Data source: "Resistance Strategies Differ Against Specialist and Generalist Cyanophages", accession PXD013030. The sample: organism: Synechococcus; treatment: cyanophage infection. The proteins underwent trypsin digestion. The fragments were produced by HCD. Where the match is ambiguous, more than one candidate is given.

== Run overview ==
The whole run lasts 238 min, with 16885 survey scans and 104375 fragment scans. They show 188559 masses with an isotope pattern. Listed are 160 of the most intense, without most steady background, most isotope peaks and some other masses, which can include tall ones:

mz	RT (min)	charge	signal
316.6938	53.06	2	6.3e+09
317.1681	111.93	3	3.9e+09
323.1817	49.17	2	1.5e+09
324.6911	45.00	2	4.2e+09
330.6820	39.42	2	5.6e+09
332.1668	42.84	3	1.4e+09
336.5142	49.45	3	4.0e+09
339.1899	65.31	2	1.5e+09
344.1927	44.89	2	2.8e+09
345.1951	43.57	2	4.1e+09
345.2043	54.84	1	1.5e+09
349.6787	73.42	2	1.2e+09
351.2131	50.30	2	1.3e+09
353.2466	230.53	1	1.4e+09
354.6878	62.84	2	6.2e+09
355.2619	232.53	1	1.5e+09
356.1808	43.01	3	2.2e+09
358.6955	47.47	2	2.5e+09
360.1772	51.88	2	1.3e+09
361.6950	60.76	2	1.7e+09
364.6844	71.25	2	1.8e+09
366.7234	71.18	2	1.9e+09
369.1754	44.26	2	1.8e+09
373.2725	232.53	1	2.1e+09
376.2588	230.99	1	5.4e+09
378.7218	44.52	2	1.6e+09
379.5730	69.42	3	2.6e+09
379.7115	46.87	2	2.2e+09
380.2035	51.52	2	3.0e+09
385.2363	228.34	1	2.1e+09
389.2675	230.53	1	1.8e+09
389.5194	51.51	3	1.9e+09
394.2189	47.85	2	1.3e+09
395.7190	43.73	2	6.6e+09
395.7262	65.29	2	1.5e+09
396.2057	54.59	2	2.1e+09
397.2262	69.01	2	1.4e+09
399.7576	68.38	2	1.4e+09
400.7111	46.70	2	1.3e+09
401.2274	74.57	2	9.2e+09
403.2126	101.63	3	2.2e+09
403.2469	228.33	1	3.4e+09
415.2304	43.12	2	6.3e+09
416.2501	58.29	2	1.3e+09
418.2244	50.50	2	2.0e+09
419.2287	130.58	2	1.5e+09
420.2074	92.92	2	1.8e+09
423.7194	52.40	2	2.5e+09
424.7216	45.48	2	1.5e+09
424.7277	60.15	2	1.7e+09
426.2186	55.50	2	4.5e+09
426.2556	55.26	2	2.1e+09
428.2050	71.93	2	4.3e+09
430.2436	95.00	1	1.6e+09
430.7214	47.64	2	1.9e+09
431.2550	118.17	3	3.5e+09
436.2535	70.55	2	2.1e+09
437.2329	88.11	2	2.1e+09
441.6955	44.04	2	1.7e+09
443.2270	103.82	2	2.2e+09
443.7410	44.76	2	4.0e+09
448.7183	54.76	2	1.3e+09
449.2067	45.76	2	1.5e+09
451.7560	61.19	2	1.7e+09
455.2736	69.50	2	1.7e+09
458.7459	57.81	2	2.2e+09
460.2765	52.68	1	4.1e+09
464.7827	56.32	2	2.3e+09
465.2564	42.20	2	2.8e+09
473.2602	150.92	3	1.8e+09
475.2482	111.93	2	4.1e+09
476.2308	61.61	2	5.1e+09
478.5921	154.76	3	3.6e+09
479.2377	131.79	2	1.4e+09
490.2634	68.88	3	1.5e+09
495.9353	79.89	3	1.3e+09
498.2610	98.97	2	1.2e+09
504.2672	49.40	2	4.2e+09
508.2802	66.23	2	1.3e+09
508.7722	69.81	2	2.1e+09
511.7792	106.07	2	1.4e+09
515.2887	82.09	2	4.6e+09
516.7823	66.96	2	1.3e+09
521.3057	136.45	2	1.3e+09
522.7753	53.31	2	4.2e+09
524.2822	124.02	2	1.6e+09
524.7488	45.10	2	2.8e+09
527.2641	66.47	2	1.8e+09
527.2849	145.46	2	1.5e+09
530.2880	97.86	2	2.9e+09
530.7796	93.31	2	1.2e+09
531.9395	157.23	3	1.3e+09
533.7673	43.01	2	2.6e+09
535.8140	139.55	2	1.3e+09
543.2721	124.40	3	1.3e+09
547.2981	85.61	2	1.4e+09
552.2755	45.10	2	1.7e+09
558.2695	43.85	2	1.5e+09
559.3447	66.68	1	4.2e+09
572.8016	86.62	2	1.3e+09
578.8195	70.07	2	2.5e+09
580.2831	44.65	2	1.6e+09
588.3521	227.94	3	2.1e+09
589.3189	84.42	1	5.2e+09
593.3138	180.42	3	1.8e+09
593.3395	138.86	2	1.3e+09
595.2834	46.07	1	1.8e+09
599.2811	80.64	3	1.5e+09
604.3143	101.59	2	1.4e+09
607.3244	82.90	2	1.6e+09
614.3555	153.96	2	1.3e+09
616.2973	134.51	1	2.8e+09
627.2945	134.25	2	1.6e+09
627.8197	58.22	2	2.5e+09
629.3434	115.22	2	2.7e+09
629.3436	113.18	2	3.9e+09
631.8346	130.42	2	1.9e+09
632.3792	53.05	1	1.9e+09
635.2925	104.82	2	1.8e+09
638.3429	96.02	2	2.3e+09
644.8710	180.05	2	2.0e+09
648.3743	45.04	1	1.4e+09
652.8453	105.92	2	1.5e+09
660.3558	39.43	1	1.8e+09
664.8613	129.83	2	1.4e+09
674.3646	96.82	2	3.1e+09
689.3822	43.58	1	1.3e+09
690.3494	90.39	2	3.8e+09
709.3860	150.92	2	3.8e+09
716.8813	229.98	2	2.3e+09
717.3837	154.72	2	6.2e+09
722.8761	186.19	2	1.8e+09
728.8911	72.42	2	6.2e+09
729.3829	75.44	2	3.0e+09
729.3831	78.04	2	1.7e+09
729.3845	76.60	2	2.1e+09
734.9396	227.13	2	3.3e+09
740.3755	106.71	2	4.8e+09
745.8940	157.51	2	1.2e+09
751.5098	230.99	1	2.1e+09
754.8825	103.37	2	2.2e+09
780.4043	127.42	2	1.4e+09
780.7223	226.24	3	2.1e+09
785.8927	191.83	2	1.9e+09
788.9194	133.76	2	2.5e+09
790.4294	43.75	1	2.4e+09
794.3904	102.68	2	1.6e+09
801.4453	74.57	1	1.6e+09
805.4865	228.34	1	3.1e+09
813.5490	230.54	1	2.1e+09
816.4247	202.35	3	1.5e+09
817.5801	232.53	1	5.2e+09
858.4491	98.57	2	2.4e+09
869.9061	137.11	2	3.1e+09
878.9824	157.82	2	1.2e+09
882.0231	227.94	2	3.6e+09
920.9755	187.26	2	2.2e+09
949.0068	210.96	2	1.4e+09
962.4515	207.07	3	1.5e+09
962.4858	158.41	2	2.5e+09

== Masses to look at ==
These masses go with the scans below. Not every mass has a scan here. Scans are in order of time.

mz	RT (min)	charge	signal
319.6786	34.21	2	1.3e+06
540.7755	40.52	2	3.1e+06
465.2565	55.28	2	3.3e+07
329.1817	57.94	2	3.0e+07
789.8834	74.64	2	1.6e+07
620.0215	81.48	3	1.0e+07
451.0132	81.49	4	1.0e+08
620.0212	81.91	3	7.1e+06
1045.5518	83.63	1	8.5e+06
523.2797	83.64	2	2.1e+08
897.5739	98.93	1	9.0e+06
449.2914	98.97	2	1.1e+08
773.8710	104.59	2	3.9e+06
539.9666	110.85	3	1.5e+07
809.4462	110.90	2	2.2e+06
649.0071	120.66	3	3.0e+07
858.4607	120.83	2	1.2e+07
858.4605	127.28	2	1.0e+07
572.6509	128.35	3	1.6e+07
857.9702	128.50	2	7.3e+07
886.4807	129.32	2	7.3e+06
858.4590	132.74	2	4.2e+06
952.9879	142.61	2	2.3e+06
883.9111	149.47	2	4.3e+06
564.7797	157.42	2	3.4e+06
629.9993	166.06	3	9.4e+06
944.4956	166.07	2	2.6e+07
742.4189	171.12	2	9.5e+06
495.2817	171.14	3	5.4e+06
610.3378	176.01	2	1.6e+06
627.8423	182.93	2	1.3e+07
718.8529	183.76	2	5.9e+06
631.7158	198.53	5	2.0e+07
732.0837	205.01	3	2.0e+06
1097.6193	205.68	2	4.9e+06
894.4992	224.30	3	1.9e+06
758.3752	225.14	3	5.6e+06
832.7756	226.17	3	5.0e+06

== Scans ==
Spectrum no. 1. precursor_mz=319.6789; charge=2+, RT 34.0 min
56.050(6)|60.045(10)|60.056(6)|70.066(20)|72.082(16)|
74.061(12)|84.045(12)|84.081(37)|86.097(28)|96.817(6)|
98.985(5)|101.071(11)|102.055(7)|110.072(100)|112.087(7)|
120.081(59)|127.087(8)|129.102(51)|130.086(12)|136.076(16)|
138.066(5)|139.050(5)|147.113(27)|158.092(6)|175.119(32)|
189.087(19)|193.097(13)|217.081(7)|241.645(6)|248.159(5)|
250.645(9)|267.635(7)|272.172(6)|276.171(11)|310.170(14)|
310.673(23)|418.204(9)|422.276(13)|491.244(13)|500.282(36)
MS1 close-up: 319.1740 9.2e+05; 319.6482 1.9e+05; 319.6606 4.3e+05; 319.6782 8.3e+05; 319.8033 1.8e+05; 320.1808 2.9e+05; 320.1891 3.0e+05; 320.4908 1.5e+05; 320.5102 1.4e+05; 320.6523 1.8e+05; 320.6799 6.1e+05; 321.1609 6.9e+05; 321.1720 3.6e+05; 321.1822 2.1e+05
Leading candidate: no reliable match

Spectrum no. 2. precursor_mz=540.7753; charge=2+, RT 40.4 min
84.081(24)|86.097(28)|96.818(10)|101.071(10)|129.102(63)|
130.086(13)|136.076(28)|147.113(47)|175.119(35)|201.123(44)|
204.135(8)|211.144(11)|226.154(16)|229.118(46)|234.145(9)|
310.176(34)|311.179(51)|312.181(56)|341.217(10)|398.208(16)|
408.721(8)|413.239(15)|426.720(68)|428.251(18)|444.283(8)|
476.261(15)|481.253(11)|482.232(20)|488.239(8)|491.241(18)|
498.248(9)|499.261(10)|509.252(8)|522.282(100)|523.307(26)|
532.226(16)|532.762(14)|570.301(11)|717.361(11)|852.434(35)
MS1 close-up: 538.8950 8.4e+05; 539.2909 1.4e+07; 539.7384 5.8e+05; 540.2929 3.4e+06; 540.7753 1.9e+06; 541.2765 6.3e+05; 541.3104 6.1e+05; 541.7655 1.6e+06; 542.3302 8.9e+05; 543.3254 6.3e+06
Leading candidate: VEGPQAHQSK 99%
Annotated peaks: immonium K-NH3 at 84.081 | immonium Q at 101.071 | y1-H2O at 129.102 | y1-NH3 at 130.086 | y1 at 147.113 | a2 at 201.123 | b2 at 229.118 | y2 at 234.145 | y7++ at 398.208 | y8++ at 426.720 | y4-H2O at 481.253 | y4-NH3 at 482.232 | y9++ at 491.241 | y4 at 499.261 | y5 at 570.301 | y8 at 852.434

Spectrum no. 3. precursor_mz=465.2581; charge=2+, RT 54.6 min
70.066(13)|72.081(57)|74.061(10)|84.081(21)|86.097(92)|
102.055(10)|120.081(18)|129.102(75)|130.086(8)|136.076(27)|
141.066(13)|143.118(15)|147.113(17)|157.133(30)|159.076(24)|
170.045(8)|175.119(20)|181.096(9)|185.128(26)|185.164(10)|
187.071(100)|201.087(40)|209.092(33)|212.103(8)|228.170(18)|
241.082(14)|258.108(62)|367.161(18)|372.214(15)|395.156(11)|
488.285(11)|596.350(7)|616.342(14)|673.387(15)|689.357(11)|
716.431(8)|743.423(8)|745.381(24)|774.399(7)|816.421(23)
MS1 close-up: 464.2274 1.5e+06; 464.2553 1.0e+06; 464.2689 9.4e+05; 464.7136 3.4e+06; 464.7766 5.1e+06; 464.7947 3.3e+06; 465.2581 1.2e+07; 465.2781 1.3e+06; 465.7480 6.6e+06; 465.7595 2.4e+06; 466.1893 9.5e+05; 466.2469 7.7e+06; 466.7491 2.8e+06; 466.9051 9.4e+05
Leading candidate: IAEQEAIR 99%
Annotated peaks: immonium L/I at 86.097 | immonium E at 102.055 | a2 at 157.133 | y1 at 175.119 | b2 at 185.128 | y4 at 488.285 | y5 at 616.342 | y6 at 745.381 | y7 at 816.421

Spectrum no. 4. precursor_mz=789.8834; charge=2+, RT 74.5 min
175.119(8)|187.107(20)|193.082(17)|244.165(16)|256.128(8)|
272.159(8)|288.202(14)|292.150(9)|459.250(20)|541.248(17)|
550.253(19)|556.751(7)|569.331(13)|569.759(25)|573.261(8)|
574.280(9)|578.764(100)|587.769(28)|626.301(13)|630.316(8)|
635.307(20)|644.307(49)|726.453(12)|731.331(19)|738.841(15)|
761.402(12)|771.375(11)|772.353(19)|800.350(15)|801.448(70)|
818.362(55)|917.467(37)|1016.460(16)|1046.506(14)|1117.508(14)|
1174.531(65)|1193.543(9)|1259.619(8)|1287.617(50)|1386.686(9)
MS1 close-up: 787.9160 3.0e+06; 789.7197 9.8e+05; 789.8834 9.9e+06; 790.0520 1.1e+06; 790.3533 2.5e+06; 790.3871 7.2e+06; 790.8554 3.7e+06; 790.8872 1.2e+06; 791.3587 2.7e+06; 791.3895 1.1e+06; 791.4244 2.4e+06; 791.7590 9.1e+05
Leading candidate: REEASASSPTTGLVSS 99%
Annotated peaks: int. VS at 187.107 | y2 at 193.082 | int. TGL at 272.159 | y3 at 292.150 | b11-H2O++ at 550.253 | int. PTTGLV at 569.331 | b5 at 573.261 | b12-H2O++ at 578.764 | b12++ at 587.769 | b13-H2O++ at 635.307 | b7 at 731.331 | y8 at 761.402 | b8-H2O at 800.350 | b8 at 818.362 | b10 at 1016.460 | b11 at 1117.508 | b12 at 1174.531 | a13 at 1259.619 | b13 at 1287.617 | b14 at 1386.686

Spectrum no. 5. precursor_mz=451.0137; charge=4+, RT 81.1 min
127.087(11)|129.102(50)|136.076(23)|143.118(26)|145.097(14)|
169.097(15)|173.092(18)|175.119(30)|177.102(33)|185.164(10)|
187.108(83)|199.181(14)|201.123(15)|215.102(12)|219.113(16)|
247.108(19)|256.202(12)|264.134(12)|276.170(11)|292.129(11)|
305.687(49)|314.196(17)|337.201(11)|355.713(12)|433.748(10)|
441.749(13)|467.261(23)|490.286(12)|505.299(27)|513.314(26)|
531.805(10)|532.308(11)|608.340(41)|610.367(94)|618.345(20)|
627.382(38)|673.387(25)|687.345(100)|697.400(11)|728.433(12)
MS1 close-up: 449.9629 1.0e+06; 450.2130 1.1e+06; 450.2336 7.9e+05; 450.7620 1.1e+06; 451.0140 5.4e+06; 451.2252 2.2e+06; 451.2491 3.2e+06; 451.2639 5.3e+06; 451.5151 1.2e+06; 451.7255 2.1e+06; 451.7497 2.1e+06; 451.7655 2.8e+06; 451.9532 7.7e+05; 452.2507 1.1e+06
Leading candidate: KGQAGQKPALTIGEFKK 60%; else something else 40%
Annotated peaks: y1-H2O at 129.102 | b2-NH3 at 169.097 | b9++ at 433.748 | b10++ at 490.286 | b11-H2O++ at 531.805 | b11-NH3++ at 532.308 | y5 at 608.340

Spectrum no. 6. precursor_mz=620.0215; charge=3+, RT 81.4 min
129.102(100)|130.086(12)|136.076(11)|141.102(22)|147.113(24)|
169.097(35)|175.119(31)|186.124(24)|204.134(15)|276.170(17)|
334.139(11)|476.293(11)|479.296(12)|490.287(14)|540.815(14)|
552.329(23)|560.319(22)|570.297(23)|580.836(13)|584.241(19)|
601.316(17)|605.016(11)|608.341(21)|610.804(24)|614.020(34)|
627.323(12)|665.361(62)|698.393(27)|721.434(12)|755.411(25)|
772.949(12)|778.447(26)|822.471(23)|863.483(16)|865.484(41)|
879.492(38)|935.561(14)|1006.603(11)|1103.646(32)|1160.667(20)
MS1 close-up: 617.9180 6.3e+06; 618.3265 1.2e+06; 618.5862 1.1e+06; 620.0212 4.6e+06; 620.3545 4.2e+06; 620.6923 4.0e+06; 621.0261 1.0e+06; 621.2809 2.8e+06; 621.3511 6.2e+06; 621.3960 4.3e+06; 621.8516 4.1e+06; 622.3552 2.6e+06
Leading candidate: KGQAGQKPALTIGEFK(+57.02)K 70%; else something else 30%
Annotated peaks: y1-H2O at 129.102 | y1-NH3 at 130.086 | y1 at 147.113 | b2-NH3 at 169.097 | b2 at 186.124 | int. GEF at 334.139 | y3 at 479.296 | b10++ at 490.287 | b11++ at 540.815 | b6 at 570.297 | y10++ at 580.836 | y4 at 608.341 | precursor-H2O+++ at 614.020 | y5 at 665.361 | b7 at 698.393 | b15-NH3++ at 755.411 | y14++ at 772.949 | y6 at 778.447 | y16++ at 865.484 | y7 at 879.492 | y10 at 1160.667

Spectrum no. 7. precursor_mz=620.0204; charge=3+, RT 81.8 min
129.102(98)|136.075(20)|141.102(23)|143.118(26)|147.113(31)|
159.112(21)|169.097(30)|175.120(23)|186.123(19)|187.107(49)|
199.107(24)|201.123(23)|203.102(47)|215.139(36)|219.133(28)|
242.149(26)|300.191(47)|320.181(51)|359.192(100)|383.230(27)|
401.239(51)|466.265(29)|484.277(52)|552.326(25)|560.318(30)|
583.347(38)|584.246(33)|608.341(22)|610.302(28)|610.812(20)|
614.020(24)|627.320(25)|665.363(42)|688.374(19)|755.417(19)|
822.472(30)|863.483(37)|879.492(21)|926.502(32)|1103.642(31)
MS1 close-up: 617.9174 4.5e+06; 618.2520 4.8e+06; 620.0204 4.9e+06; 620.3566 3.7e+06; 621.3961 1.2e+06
Leading candidate: K(+57.02)GQAGQKPALTIGEFKK 35%; else something else 65%
Annotated peaks: y1-H2O at 129.102 | y1 at 147.113 | y10++ at 552.326 | b11-H2O++ at 560.318 | y5 at 608.341 | precursor-H2O+++ at 614.020 | b6 at 627.320 | b7 at 755.417 | y7 at 822.472 | y10 at 1103.642

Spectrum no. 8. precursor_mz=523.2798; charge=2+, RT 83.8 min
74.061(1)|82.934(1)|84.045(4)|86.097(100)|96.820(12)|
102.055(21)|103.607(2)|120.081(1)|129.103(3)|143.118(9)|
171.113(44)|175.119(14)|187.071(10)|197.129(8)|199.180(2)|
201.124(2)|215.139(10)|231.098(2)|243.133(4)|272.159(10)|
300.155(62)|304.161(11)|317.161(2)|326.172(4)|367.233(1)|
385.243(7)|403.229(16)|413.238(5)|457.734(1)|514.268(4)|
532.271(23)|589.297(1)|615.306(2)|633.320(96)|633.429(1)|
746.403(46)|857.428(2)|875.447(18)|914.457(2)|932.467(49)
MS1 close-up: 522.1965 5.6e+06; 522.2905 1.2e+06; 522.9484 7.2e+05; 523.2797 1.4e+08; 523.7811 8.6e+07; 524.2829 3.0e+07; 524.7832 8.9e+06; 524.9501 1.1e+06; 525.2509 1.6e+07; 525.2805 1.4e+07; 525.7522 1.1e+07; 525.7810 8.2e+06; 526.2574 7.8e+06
Leading candidate: LGEITEVER 99%
Annotated peaks: immonium T at 74.061 | immonium E-H2O at 84.045 | immonium L/I at 86.097 | immonium E at 102.055 | a2 at 143.118 | b2 at 171.113 | y1 at 175.119 | int. GE at 187.071 | int. IT-H2O at 197.129 | int. IT at 215.139 | int. TE at 231.098 | int. EI at 243.133 | a3 at 272.159 | b3 at 300.155 | y2 at 304.161 | y5++ at 317.161 | a4 at 385.243 | y3 at 403.229 | b4 at 413.238 | y8-H2O++ at 457.734 | y4 at 532.271 | y5-H2O at 615.306 | y5 at 633.320 | y6 at 746.403 | y7-H2O at 857.428 | y7 at 875.447 | y8-H2O at 914.457 | y8 at 932.467

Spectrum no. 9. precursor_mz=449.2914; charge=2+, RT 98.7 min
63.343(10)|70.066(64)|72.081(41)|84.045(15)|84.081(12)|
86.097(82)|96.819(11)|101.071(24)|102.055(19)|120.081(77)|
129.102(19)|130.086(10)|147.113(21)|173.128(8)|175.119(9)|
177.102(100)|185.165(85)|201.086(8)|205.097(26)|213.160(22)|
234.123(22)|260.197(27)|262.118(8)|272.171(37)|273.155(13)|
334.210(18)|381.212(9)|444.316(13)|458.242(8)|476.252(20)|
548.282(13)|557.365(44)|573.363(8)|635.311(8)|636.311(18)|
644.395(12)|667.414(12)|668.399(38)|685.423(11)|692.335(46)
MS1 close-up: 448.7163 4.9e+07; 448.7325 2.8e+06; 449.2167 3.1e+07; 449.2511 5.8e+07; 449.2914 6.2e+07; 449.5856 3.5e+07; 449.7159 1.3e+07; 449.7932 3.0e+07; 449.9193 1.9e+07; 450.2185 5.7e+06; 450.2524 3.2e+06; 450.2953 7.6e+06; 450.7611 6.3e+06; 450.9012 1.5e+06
Leading candidate: VIQPSLLK 99%
Annotated peaks: immonium P at 70.066 | immonium V at 72.081 | immonium Q-NH3 at 84.045 | immonium K-NH3 at 84.081 | immonium L/I at 86.097 | immonium Q at 101.071 | y1-H2O at 129.102 | y1-NH3 at 130.086 | y1 at 147.113 | a2 at 185.165 | b2 at 213.160 | y2 at 260.197 | y6-H2O++ at 334.210 | y5 at 557.365 | y6-H2O at 667.414 | y6-NH3 at 668.399 | y6 at 685.423

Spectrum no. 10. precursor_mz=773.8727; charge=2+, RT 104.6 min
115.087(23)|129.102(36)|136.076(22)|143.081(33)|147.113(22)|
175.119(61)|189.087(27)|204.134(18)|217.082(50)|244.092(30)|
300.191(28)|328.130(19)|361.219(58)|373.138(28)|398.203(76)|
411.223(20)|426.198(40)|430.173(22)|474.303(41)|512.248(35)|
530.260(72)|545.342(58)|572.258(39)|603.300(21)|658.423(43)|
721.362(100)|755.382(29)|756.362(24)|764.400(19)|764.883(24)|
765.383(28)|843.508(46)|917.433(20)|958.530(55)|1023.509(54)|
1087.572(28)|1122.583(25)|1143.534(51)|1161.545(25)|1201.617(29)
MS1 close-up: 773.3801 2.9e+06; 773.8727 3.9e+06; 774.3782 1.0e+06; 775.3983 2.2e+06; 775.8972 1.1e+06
Leading candidate: SEENEDGQLALSVR 99%
Annotated peaks: y1 at 175.119 | a2 at 189.087 | b2 at 217.082 | int. EN at 244.092 | int. LSV at 300.191 | y3 at 361.219 | y4 at 474.303 | y5 at 545.342 | y6 at 658.423 | y8 at 843.508 | y9 at 958.530 | y10 at 1087.572 | y11 at 1201.617

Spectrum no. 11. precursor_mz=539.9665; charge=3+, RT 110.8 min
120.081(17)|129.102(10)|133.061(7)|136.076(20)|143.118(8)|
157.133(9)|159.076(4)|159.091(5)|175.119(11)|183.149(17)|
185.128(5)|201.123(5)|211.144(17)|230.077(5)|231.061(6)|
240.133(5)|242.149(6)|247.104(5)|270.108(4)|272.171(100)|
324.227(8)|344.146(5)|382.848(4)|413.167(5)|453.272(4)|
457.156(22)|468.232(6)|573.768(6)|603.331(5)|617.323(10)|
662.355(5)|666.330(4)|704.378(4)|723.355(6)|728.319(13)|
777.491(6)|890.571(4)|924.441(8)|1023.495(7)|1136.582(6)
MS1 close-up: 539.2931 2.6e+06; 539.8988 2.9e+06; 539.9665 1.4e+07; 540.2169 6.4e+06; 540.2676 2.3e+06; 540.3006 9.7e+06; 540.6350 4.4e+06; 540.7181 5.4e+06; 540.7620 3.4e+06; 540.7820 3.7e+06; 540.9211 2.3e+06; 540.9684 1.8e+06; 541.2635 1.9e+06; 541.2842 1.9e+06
Leading candidate: LPLIEKPVPEDDPR 90%
Annotated peaks: y1 at 175.119 | a2 at 183.149 | b2 at 211.144 | int. DD at 231.061 | y2 at 272.171 | b3 at 324.227 | int. PLIE at 453.272 | int. PEDD at 457.156 | y12++ at 704.378 | y6 at 728.319 | b8 at 890.571 | y8 at 924.441

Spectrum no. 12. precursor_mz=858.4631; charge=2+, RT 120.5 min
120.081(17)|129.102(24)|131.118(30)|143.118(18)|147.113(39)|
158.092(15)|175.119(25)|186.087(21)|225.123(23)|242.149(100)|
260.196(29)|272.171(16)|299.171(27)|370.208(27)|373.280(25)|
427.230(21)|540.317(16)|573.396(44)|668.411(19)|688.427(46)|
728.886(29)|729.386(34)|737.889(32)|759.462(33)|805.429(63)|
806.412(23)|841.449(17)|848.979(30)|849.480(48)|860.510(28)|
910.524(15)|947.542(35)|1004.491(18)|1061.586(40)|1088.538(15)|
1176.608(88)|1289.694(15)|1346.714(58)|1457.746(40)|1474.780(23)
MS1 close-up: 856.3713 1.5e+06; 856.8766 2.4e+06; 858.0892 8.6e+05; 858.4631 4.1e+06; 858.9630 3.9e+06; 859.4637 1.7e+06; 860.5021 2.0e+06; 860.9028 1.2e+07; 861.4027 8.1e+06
Leading candidate: LQQGIDNSTAN(+0.98)SILIK 99%
Annotated peaks: y1-H2O at 129.102 | y1 at 147.113 | int. QG-CO at 158.092 | int. QG at 186.087 | b2-NH3 at 225.123 | b2 at 242.149 | y2 at 260.196 | int. QGI at 299.171 | b3 at 370.208 | y3 at 373.280 | b4 at 427.230 | b5 at 540.317 | y5 at 573.396 | y6 at 688.427 | y14-H2O++ at 728.886 | y14-H2O++ isotope at 729.386 | y14++ at 737.889 | y7 at 759.462 | y8 at 860.510 | y9 at 947.542 | y10 at 1061.586 | y11 at 1176.608 | y12 at 1289.694 | y13 at 1346.714 | y14-NH3 at 1457.746 | y14 at 1474.780

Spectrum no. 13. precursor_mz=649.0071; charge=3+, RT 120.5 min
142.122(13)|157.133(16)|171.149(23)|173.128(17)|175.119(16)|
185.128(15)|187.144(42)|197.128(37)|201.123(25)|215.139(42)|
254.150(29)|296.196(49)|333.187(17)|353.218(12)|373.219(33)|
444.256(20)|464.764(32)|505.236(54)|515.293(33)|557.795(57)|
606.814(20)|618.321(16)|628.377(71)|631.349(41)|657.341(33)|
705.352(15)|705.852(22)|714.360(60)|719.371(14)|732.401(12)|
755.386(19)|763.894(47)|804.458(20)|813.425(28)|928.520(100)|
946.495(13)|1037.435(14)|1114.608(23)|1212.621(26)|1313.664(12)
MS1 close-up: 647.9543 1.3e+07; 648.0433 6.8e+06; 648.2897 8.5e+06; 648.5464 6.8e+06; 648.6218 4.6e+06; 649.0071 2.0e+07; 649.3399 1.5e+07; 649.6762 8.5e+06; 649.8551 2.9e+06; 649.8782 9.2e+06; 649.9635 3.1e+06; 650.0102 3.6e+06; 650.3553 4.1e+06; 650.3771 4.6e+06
Leading candidate: LTVVNTGSDM(+57.02)ELLAAPTR 15%; else LTVVNTGSDME(+57.02)LLAAPTR 10%; else LTVVNTGSD(+57.02)MELLAAPTR 5%; else something else 70%
The site of the modification is ambiguous.
Annotated peaks (top candidate): y1 at 175.119 | a2 at 187.144 | b2-H2O at 197.128 | b2 at 215.139 | b3-H2O at 296.196 | int. LAAP at 353.218 | y3 at 373.219 | y4 at 444.256 | y5 at 515.293 | b8-NH3 at 755.386

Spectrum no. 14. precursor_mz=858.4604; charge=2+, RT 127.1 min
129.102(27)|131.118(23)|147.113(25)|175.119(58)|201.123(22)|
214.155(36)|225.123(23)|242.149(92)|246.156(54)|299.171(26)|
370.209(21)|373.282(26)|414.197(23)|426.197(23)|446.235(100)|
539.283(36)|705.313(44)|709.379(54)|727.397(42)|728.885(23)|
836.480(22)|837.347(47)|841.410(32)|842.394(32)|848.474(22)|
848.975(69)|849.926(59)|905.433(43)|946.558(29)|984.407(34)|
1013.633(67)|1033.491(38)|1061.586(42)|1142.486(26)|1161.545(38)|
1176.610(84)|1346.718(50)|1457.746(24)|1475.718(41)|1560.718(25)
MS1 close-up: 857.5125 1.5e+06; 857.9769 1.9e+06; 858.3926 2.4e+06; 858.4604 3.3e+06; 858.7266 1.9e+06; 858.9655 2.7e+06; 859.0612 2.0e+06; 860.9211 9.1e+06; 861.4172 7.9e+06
The same precursor as scan 12, but 7 min later. A modification may sit on another residue here, which would move the fragments between the two sites. The peaks in common include scan 12's b2, b3, y1, y3, y10, y11 and y13.
Leading candidate: LQQGIDN(+0.98)STANSILIK 90%
Annotated peaks: y1-H2O at 129.102 | y1 at 147.113 | a2 at 214.155 | b2-NH3 at 225.123 | b2 at 242.149 | int. QGI at 299.171 | b3 at 370.209 | y3 at 373.282 | int. QGID at 414.197 | y14-H2O++ at 728.885 | y9 at 946.558 | y10 at 1061.586 | y11 at 1176.610 | y13 at 1346.718 | y14-NH3 at 1457.746

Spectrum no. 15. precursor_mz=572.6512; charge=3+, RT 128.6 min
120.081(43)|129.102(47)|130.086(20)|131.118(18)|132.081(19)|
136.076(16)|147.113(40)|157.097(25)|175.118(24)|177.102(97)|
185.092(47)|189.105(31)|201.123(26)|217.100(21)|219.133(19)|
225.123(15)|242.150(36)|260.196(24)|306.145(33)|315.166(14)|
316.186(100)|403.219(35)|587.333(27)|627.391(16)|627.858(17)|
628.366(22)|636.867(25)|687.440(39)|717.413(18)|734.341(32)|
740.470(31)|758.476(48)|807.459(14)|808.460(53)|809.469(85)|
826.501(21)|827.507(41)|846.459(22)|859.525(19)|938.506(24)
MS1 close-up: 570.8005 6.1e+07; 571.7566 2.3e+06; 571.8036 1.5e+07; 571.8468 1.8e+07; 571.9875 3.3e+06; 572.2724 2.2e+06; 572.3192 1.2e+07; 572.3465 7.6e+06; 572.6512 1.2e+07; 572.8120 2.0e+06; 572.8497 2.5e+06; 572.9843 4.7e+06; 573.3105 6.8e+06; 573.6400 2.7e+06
Leading candidate: LQQGIDNSTANSILIK via the M+1 peak 90%
Annotated peaks: y1-H2O at 129.102 | y1-NH3 at 130.086 | y1 at 147.113 | b2-NH3 at 225.123 | b2 at 242.150 | y2 at 260.196 | int. NSI at 315.166 | y6 at 687.440 | y7-H2O at 740.470 | y7 at 758.476 | y8 at 859.525

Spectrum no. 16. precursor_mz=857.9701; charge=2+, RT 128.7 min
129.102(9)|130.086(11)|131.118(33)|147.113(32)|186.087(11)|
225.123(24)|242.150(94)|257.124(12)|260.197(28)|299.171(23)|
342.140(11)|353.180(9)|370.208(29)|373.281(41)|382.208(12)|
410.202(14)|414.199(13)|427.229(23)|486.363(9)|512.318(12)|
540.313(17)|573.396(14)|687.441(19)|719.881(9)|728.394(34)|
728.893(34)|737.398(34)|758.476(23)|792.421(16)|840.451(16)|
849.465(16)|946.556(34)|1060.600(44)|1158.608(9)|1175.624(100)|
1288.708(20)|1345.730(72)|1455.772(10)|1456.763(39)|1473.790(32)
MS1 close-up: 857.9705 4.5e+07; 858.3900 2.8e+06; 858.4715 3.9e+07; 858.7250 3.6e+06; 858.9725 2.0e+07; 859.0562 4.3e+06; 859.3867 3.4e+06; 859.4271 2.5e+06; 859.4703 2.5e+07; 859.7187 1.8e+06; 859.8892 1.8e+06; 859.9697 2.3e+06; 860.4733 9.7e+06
Relative to scan 14, this peptide measures about 0.98 Da lighter. The peaks in common include that scan's b2, b3, y1, y3 and y9. Shifted by that mass: scan 14's y10 to 1060.600, y11 to 1175.624, y13 to 1345.730.
Leading candidate: LQQGIDNSTANSILIK 99%
Annotated peaks: y1-H2O at 129.102 | y1-NH3 at 130.086 | y1 at 147.113 | int. QG at 186.087 | b2-NH3 at 225.123 | b2 at 242.150 | int. QQ at 257.124 | y2 at 260.197 | int. QGI at 299.171 | b3-NH3 at 353.180 | b3 at 370.208 | y3 at 373.281 | b4-NH3 at 410.202 | int. QGID at 414.199 | b4 at 427.229 | y4 at 486.363 | a5 at 512.318 | b5 at 540.313 | y5 at 573.396 | y6 at 687.441 | y14-H2O++ at 728.394 | y14-H2O++ isotope at 728.893 | y14++ at 737.398 | y7 at 758.476 | y15-H2O++ at 792.421 | y9 at 946.556 | y10 at 1060.600 | y11-NH3 at 1158.608 | y11 at 1175.624 | y12 at 1288.708 | y13 at 1345.730 | y14-NH3 at 1456.763 | y14 at 1473.790

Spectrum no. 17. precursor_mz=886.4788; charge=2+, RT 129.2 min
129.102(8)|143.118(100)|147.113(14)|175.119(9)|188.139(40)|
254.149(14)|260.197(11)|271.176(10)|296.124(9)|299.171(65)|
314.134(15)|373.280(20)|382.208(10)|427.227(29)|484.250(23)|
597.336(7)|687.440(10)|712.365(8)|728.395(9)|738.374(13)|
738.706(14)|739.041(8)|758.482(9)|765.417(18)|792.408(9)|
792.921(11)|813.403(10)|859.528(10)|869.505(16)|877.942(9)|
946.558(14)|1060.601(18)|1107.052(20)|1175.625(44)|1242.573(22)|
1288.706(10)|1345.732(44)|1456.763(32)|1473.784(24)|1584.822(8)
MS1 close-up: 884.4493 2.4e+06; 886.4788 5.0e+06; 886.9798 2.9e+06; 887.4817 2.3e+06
Compared with scan 16, the neutral mass is about 57.02 Da heavier. The peaks in common include scan 16's y6, y7, y9, y10, y11, y12, y13 and y14. Shifted by that mass: that scan's b2 to 299.171, b3 to 427.227, b4 to 484.250, b5 to 597.336.
Leading candidate: (+57.02)-LQQGIDNSTANSILIK 70%; else something else 30%
Annotated peaks: y1-H2O at 129.102 | a1 at 143.118 | y1 at 147.113 | y2 at 260.197 | a2 at 271.176 | b2 at 299.171 | y3 at 373.280 | b3 at 427.227 | b4 at 484.250 | b5 at 597.336 | y6 at 687.440 | b6 at 712.365 | y14-H2O++ at 728.395 | y7 at 758.482 | y15-NH3++ at 792.921 | y8 at 859.528 | y9 at 946.558 | y10 at 1060.601 | y11 at 1175.625 | y12 at 1288.706 | y13 at 1345.732 | y14-NH3 at 1456.763 | y14 at 1473.784 | y15-NH3 at 1584.822

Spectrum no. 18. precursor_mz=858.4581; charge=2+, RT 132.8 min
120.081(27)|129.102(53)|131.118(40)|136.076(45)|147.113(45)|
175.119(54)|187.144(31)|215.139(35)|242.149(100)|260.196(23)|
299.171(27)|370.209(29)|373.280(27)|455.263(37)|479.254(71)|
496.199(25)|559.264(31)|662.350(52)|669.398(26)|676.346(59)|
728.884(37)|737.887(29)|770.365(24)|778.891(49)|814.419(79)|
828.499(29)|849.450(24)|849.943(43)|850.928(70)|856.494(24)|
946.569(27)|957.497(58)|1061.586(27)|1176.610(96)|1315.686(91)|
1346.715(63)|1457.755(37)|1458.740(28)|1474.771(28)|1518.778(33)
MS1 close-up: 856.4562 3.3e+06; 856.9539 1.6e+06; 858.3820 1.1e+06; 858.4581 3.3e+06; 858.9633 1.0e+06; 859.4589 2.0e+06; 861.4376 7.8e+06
Same precursor as scan 14, but 6 min later. Recurring here: that scan's b2, b3, y1, y3, y10, y11 and y13.
Leading candidate: LQQGIDN(+0.98)STANSILIK 98%
Annotated peaks: y1-H2O at 129.102 | y1 at 147.113 | b2 at 242.149 | y2 at 260.196 | int. QGI at 299.171 | b3 at 370.209 | y3 at 373.280 | y14-H2O++ at 728.884 | y14++ at 737.887 | b7 at 770.365 | precursor-H2O++ at 849.450 | precursor-NH3++ at 849.943 | y10 at 1061.586 | y11 at 1176.610 | y13 at 1346.715 | y14-NH3 at 1457.755 | y14 at 1474.771

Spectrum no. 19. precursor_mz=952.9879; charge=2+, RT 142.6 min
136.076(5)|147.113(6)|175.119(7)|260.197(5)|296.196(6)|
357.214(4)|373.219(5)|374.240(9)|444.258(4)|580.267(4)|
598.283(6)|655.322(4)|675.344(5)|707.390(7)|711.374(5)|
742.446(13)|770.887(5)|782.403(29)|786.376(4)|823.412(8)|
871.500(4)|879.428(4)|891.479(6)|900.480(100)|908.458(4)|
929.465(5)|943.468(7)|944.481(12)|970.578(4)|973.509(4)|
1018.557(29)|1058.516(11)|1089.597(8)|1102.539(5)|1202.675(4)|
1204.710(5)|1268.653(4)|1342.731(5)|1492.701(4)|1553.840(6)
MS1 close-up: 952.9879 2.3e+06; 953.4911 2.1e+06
Leading candidate: unknown

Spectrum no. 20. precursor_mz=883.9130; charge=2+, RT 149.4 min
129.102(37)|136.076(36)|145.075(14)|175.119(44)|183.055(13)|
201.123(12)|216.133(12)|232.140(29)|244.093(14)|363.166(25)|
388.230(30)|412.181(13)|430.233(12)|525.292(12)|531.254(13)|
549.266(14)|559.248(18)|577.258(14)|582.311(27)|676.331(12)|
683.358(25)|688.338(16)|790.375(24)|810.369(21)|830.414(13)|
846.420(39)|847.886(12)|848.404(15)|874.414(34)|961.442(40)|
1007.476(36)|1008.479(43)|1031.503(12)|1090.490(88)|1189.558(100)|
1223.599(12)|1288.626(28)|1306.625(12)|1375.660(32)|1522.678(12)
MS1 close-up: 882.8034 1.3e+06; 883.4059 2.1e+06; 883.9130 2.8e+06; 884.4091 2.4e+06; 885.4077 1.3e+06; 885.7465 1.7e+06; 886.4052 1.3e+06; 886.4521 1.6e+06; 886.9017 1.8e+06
Leading candidate: AN(+0.98)GFSVVEDYTGHGVGR via the M+1 peak 90%
Annotated peaks: immonium Y at 136.076 | y1 at 175.119 | y2 at 232.140 | b3 at 244.093 | y4 at 388.230 | y5 at 525.292 | a6 at 549.266 | b6-H2O at 559.248 | b6 at 577.258 | y6 at 582.311 | b7 at 676.331 | y7 at 683.358 | y13++ at 688.338 | y15++ at 790.375 | y8 at 846.420 | y16++ at 847.886 | y9 at 961.442 | y10 at 1090.490 | y11 at 1189.558 | y12 at 1288.626 | y13 at 1375.660

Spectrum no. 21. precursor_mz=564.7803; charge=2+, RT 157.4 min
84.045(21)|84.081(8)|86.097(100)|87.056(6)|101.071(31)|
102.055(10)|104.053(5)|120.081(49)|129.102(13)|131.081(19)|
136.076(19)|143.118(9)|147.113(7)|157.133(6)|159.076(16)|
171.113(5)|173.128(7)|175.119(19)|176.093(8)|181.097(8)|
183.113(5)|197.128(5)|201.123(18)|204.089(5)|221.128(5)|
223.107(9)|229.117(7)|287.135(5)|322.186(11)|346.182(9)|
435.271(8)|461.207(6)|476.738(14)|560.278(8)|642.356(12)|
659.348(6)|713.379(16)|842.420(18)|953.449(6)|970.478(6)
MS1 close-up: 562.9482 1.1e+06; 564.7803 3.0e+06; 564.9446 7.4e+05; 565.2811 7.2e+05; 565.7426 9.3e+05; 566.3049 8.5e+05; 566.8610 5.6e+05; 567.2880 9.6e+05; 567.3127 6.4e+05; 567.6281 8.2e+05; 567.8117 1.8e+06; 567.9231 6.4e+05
Leading candidate: SAQEFMIFR 99%
Annotated peaks: immonium E-H2O at 84.045 | immonium L/I at 86.097 | immonium Q at 101.071 | immonium E at 102.055 | immonium M at 104.053 | immonium F at 120.081 | a2 at 131.081 | b2 at 159.076 | y1 at 175.119 | b3 at 287.135 | y2 at 322.186 | y3 at 435.271 | y7-H2O++ at 476.738 | y5 at 713.379 | y6 at 842.420 | y7-NH3 at 953.449 | y7 at 970.478

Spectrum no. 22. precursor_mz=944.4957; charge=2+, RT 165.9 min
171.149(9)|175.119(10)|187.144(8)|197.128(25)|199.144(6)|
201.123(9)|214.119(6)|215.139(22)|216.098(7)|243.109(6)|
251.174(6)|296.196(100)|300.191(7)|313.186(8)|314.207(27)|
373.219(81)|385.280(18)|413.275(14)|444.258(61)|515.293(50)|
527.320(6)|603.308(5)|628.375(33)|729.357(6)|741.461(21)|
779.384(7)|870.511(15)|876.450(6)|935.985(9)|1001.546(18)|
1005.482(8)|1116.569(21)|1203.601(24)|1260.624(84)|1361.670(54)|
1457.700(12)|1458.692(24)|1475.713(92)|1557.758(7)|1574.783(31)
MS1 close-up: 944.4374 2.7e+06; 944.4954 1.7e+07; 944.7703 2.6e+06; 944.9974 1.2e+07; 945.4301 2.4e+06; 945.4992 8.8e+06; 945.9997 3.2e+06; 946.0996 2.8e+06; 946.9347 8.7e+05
Leading candidate: LTVVNTGSDMELLAAPTR 99%
Annotated peaks: int. VV-CO at 171.149 | y1 at 175.119 | a2 at 187.144 | b2-H2O at 197.128 | int. VV at 199.144 | int. TV at 201.123 | int. VN at 214.119 | b2 at 215.139 | int. NT at 216.098 | b3-H2O at 296.196 | int. TVV at 300.191 | int. VVN at 313.186 | b3 at 314.207 | y3 at 373.219 | a4 at 385.280 | b4 at 413.275 | y4 at 444.258 | y5 at 515.293 | b5 at 527.320 | y14-H2O++ at 729.357 | y7 at 741.461 | y15-NH3++ at 779.384 | y8 at 870.511 | precursor-NH3++ at 935.985 | y9 at 1001.546 | y10 at 1116.569 | y11 at 1203.601 | b12 at 1260.624 | y13 at 1361.670 | y14-H2O at 1457.700 | y14-NH3 at 1458.692 | y14 at 1475.713 | y15-NH3 at 1557.758 | y15 at 1574.783

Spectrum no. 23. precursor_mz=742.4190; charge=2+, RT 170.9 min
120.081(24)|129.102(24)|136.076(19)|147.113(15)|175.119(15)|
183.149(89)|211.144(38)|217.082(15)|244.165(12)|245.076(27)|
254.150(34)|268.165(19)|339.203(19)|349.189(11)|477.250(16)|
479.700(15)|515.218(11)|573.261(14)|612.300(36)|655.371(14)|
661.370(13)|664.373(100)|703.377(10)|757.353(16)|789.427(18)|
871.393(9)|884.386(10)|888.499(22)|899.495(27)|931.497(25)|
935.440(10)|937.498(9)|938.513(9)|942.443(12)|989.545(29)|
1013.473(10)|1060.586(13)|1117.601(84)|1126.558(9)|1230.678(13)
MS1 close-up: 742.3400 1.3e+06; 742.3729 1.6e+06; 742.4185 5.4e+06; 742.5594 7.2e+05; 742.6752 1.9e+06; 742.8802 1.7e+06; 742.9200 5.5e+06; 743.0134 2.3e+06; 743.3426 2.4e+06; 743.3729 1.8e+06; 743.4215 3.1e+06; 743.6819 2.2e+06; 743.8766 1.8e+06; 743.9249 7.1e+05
Leading candidate: GVPIGATVQAIQAMK 99%
Annotated peaks: a2 at 129.102 | y1 at 147.113 | int. PI-CO at 183.149 | int. PI at 211.144 | b3 at 254.150 | int. PIG at 268.165 | int. PIGA at 339.203 | y3 at 349.189 | y4 at 477.250 | y13-H2O++ at 655.371 | y6 at 661.370 | y13++ at 664.373 | y7 at 789.427 | y8 at 888.499 | y9 at 989.545 | y10 at 1060.586 | y11 at 1117.601 | y12 at 1230.678

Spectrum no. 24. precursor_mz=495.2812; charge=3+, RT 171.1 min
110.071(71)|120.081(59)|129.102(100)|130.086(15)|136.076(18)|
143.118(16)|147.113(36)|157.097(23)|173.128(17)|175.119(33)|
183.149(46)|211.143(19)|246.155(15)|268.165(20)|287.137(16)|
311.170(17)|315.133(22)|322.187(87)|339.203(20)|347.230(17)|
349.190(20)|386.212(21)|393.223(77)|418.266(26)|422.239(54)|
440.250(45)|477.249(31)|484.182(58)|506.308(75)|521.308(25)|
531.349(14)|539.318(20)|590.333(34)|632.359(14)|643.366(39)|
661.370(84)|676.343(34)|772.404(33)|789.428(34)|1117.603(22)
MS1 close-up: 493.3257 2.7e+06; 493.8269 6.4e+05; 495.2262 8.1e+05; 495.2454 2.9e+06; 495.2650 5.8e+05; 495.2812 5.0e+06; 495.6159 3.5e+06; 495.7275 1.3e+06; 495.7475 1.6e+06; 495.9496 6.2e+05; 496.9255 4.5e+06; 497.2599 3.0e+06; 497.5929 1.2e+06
Same neutral mass as scan 23, at another charge and at about the same time. Recurring here: that scan's y1, y3, y4, y6, y7 and y11.
Leading candidate: GVPIGATVQAIQAMK 99%
Annotated peaks: a2 at 129.102 | y1-NH3 at 130.086 | y1 at 147.113 | b2 at 157.097 | int. PIG at 268.165 | int. PIGA at 339.203 | y3 at 349.190 | int. PIGAT at 440.250 | y4 at 477.249 | int. PIGATV at 539.318 | y5 at 590.333 | y6 at 661.370 | y7-NH3 at 772.404 | y7 at 789.428 | y11 at 1117.603

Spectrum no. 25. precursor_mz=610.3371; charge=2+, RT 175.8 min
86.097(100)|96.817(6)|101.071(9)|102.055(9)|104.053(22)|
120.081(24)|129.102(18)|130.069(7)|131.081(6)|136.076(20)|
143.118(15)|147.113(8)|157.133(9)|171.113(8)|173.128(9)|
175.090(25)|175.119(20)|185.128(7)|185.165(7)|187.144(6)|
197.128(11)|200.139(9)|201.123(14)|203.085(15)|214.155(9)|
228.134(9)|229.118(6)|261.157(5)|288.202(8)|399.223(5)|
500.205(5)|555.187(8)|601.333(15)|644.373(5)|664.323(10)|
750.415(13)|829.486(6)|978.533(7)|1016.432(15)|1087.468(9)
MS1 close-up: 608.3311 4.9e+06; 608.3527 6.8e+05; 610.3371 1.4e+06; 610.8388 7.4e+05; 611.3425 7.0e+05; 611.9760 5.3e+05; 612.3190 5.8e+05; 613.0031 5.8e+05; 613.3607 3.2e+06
Leading candidate: QLDLGFLTANK 70%; else something else 30%
Annotated peaks: immonium L/I at 86.097 | a1 at 101.071 | immonium F at 120.081 | y1-H2O at 129.102 | y1 at 147.113 | a2 at 214.155 | y2 at 261.157 | int. LDLG at 399.223 | precursor-H2O++ at 601.333 | y7 at 750.415 | y9 at 978.533

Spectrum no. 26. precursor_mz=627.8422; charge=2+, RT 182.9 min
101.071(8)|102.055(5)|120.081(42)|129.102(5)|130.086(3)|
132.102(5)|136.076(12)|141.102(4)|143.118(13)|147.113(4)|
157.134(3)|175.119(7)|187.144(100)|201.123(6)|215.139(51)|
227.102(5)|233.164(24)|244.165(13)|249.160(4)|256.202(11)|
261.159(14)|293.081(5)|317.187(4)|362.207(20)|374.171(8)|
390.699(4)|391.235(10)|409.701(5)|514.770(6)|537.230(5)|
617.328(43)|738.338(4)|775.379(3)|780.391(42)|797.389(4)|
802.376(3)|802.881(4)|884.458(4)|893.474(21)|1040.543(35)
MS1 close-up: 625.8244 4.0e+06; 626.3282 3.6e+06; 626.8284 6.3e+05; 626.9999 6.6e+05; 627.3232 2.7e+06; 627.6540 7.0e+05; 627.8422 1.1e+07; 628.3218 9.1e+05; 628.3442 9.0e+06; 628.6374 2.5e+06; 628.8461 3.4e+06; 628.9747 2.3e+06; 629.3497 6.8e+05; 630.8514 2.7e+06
Leading candidate: TLFIYPEFPK 99%
Annotated peaks: immonium E at 102.055 | immonium F at 120.081 | y1-H2O at 129.102 | y1-NH3 at 130.086 | immonium Y at 136.076 | y1 at 147.113 | a2 at 187.144 | b2 at 215.139 | int. PE at 227.102 | int. LF-CO at 233.164 | y2 at 244.165 | int. LF at 261.159 | b3 at 362.207 | int. PEF at 374.171 | y6++ at 390.699 | y3 at 391.235 | int. YPEF at 537.230 | y5 at 617.328 | y6 at 780.391 | y7 at 893.474 | y8 at 1040.543

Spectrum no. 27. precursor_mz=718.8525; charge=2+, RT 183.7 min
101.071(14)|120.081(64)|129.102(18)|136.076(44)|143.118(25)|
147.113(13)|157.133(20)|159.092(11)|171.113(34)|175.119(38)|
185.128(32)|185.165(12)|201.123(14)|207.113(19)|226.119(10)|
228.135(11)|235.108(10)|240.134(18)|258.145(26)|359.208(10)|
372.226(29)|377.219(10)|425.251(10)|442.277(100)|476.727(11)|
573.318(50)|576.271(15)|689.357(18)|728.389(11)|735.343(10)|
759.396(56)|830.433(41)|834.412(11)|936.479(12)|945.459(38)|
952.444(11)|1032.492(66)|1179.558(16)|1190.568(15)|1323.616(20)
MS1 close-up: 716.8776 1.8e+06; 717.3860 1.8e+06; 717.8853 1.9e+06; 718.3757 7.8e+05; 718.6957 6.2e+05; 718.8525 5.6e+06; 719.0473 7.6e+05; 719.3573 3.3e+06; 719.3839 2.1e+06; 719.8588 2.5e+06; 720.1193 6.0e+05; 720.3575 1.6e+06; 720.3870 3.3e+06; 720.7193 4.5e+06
Leading candidate: IGSFSDAWMPGLR 99%
Annotated peaks: immonium F at 120.081 | a2 at 143.118 | immonium W at 159.092 | b2 at 171.113 | y1 at 175.119 | int. SF-CO at 207.113 | int. SF at 235.108 | b3-H2O at 240.134 | b3 at 258.145 | y4-NH3 at 425.251 | y4 at 442.277 | y5 at 573.318 | y6 at 759.396 | y7 at 830.433 | y8 at 945.459 | y9 at 1032.492 | y10 at 1179.558 | y12 at 1323.616

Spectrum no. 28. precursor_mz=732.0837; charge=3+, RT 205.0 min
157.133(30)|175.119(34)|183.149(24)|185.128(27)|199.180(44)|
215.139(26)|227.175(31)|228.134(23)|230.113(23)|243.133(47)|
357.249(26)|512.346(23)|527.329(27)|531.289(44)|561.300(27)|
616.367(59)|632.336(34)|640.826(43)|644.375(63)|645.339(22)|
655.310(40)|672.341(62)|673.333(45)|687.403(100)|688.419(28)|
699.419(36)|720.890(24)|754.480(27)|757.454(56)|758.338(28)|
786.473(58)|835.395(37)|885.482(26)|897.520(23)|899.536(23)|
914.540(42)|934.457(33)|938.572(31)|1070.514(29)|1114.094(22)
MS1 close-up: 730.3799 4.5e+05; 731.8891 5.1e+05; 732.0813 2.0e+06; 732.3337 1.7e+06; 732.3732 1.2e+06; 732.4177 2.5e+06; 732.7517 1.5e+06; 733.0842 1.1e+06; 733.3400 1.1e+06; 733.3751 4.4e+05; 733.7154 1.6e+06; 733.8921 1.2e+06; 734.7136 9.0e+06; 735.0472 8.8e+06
Leading candidate: ILATLLEPDAGSVQVAGIDALK 90%
Annotated peaks: a2 at 199.180 | b2 at 227.175 | int. VAG at 228.134 | b5 at 512.346 | y6 at 616.367 | y7 at 687.403 | y15++ at 720.890 | b7 at 754.480 | y8 at 786.473 | y9 at 914.540

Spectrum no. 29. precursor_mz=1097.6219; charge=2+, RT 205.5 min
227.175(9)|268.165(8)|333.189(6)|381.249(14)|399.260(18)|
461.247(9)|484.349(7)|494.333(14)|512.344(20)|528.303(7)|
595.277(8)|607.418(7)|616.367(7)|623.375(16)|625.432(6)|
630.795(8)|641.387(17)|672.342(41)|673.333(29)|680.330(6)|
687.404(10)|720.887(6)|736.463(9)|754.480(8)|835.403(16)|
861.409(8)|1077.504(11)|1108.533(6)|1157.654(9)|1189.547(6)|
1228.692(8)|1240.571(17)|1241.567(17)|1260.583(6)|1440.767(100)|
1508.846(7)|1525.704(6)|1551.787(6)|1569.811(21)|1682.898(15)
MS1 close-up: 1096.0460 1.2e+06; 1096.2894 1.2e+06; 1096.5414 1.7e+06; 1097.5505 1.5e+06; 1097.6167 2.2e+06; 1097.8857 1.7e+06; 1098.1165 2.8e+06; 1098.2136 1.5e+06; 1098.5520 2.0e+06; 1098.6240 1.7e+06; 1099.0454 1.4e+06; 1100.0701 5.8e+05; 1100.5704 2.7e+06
The same neutral mass as scan 28, in a different charge state. Shared peaks include that scan's b2, b5, b7, y6, y7 and y15++.
Leading candidate: ILATLLEPDAGSVQVAGIDALK 90%
Annotated peaks: b2 at 227.175 | b4-H2O at 381.249 | b4 at 399.260 | a5 at 484.349 | b5-H2O at 494.333 | b5 at 512.344 | b6-H2O at 607.418 | y6 at 616.367 | b6 at 625.432 | y7 at 687.404 | y15++ at 720.887 | b7-H2O at 736.463 | b7 at 754.480 | y12 at 1157.654 | y13 at 1228.692 | y15 at 1440.767 | y16 at 1569.811 | y17 at 1682.898

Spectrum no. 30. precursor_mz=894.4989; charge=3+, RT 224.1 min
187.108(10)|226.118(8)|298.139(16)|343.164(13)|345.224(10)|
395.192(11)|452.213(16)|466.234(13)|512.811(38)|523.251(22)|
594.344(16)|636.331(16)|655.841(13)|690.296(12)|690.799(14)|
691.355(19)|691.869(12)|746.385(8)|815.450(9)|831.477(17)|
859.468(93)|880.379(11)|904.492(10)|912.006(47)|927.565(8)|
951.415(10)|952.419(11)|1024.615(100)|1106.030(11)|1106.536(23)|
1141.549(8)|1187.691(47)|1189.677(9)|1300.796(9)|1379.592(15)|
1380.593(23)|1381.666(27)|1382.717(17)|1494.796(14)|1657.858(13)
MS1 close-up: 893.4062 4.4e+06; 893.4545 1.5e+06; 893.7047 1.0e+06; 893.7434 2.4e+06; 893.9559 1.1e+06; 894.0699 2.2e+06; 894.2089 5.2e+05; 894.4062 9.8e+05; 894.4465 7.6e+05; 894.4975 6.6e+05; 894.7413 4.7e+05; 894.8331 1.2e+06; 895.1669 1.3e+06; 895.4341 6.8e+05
Leading candidate: DRYPLTIPPAEGAIYPQEVLLAVR 90%
Annotated peaks: int. PQ at 226.118 | int. PAE at 298.139 | y3 at 345.224 | int. PPAE at 395.192 | int. PPAEG at 452.213 | y9++ at 512.811 | int. PPAEGA at 523.251 | y10++ at 594.344 | b12++ at 655.841 | b13++ at 691.355 | b6 at 746.385 | a7 at 831.477 | b7 at 859.468 | y17++ at 912.006 | y8 at 927.565 | y9 at 1024.615 | b14 at 1494.796 | b15 at 1657.858

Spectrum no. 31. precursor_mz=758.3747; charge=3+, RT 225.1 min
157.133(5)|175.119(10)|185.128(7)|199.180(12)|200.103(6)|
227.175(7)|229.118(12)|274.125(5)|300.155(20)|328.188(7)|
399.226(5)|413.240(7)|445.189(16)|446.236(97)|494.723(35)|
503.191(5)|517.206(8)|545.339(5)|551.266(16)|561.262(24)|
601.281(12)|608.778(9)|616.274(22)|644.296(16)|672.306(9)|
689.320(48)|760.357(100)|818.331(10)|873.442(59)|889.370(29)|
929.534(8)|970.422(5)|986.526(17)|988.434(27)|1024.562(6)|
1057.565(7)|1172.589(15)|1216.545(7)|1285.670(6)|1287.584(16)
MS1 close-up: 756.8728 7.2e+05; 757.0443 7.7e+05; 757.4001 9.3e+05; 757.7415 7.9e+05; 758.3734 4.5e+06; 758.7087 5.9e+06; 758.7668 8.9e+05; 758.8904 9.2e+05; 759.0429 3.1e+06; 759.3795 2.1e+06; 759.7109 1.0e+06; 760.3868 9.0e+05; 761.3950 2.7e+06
Leading candidate: IC(+57.02)DQVSDAVLDALLAQDPSSR 99%
Annotated peaks: int. AL-CO at 157.133 | y1 at 175.119 | int. AL at 185.128 | int. LL-CO at 199.180 | int. AQ at 200.103 | int. LL at 227.175 | int. LD at 229.118 | b2 at 274.125 | int. LDA at 300.155 | int. VLD at 328.188 | int. DAVL at 399.226 | int. LDAL at 413.240 | y4 at 446.236 | int. C(+57.02)DQV at 503.191 | b4 at 517.206 | y5 at 561.262 | b5 at 616.274 | y6 at 689.320 | y7 at 760.357 | b7 at 818.331 | y8 at 873.442 | b8 at 889.370 | b9-H2O at 970.422 | y9 at 986.526 | b9 at 988.434 | y10 at 1057.565 | y11 at 1172.589 | b11 at 1216.545 | y12 at 1285.670 | b12 at 1287.584

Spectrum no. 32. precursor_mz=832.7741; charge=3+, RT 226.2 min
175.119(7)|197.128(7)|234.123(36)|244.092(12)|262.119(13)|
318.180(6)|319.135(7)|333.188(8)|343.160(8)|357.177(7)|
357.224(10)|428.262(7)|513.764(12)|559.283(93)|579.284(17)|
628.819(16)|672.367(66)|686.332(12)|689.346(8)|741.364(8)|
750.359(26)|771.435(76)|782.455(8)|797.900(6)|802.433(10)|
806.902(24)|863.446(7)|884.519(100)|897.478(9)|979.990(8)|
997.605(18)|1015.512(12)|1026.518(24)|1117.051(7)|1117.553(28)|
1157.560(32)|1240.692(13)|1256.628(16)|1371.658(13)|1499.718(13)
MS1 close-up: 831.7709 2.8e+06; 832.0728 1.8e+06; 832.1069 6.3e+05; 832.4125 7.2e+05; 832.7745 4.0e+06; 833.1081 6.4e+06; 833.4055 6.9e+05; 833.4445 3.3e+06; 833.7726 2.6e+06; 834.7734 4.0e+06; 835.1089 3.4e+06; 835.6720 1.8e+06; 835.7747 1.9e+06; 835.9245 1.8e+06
Leading candidate: SIRPQSIDEMVDQILVLPEGTR 99%
Annotated peaks: y1 at 175.119 | int. DQ at 244.092 | y3 at 333.188 | int. VDQ at 343.160 | int. DQI at 357.177 | b3 at 357.224 | b9++ at 513.764 | y5 at 559.283 | b10++ at 579.284 | b11++ at 628.819 | y6 at 672.367 | b12++ at 686.332 | b13++ at 750.359 | y7 at 771.435 | b7 at 782.455 | b14-H2O++ at 797.900 | b14++ at 806.902 | b15++ at 863.446 | y8 at 884.519 | b8 at 897.478 | y9 at 997.605 | b9 at 1026.518 | b10 at 1157.560 | y11 at 1240.692 | b11 at 1256.628 | b12 at 1371.658 | b13 at 1499.718

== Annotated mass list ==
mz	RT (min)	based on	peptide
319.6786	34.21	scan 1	unknown
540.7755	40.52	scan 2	VEGPQAHQSK
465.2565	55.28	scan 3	IAEQEAIR
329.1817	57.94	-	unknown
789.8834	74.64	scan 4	REEASASSPTTGLVSS
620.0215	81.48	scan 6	KGQAGQKPALTIGEFK(+57.02)K (uncertain)
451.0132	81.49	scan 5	KGQAGQKPALTIGEFKK (uncertain)
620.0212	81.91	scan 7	K(+57.02)GQAGQKPALTIGEFKK (only a guess)
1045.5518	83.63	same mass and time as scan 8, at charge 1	LGEITEVER
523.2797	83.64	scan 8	LGEITEVER
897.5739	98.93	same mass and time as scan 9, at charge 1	VIQPSLLK
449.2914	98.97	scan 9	VIQPSLLK
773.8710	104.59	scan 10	SEENEDGQLALSVR
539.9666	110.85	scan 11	LPLIEKPVPEDDPR
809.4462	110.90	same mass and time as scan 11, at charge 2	LPLIEKPVPEDDPR
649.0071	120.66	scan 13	LTVVNTGSDM(+57.02)ELLAAPTR (only a guess)
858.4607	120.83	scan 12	LQQGIDNSTAN(+0.98)SILIK
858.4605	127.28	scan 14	LQQGIDN(+0.98)STANSILIK
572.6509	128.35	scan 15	LQQGIDNSTANSILIK via the M+1 peak
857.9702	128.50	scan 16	LQQGIDNSTANSILIK
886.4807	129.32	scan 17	(+57.02)-LQQGIDNSTANSILIK (uncertain)
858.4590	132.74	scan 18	LQQGIDN(+0.98)STANSILIK
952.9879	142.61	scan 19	unknown
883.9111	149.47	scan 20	AN(+0.98)GFSVVEDYTGHGVGR via the M+1 peak
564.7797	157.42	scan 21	SAQEFMIFR
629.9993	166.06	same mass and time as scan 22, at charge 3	LTVVNTGSDMELLAAPTR
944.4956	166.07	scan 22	LTVVNTGSDMELLAAPTR
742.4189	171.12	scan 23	GVPIGATVQAIQAMK
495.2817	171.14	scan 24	GVPIGATVQAIQAMK
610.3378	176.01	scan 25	QLDLGFLTANK (uncertain)
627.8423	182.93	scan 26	TLFIYPEFPK
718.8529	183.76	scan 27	IGSFSDAWMPGLR
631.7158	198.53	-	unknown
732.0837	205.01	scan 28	ILATLLEPDAGSVQVAGIDALK
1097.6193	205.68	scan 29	ILATLLEPDAGSVQVAGIDALK
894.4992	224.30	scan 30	DRYPLTIPPAEGAIYPQEVLLAVR
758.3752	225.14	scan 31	IC(+57.02)DQVSDAVLDALLAQDPSSR
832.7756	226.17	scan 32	SIRPQSIDEMVDQILVLPEGTR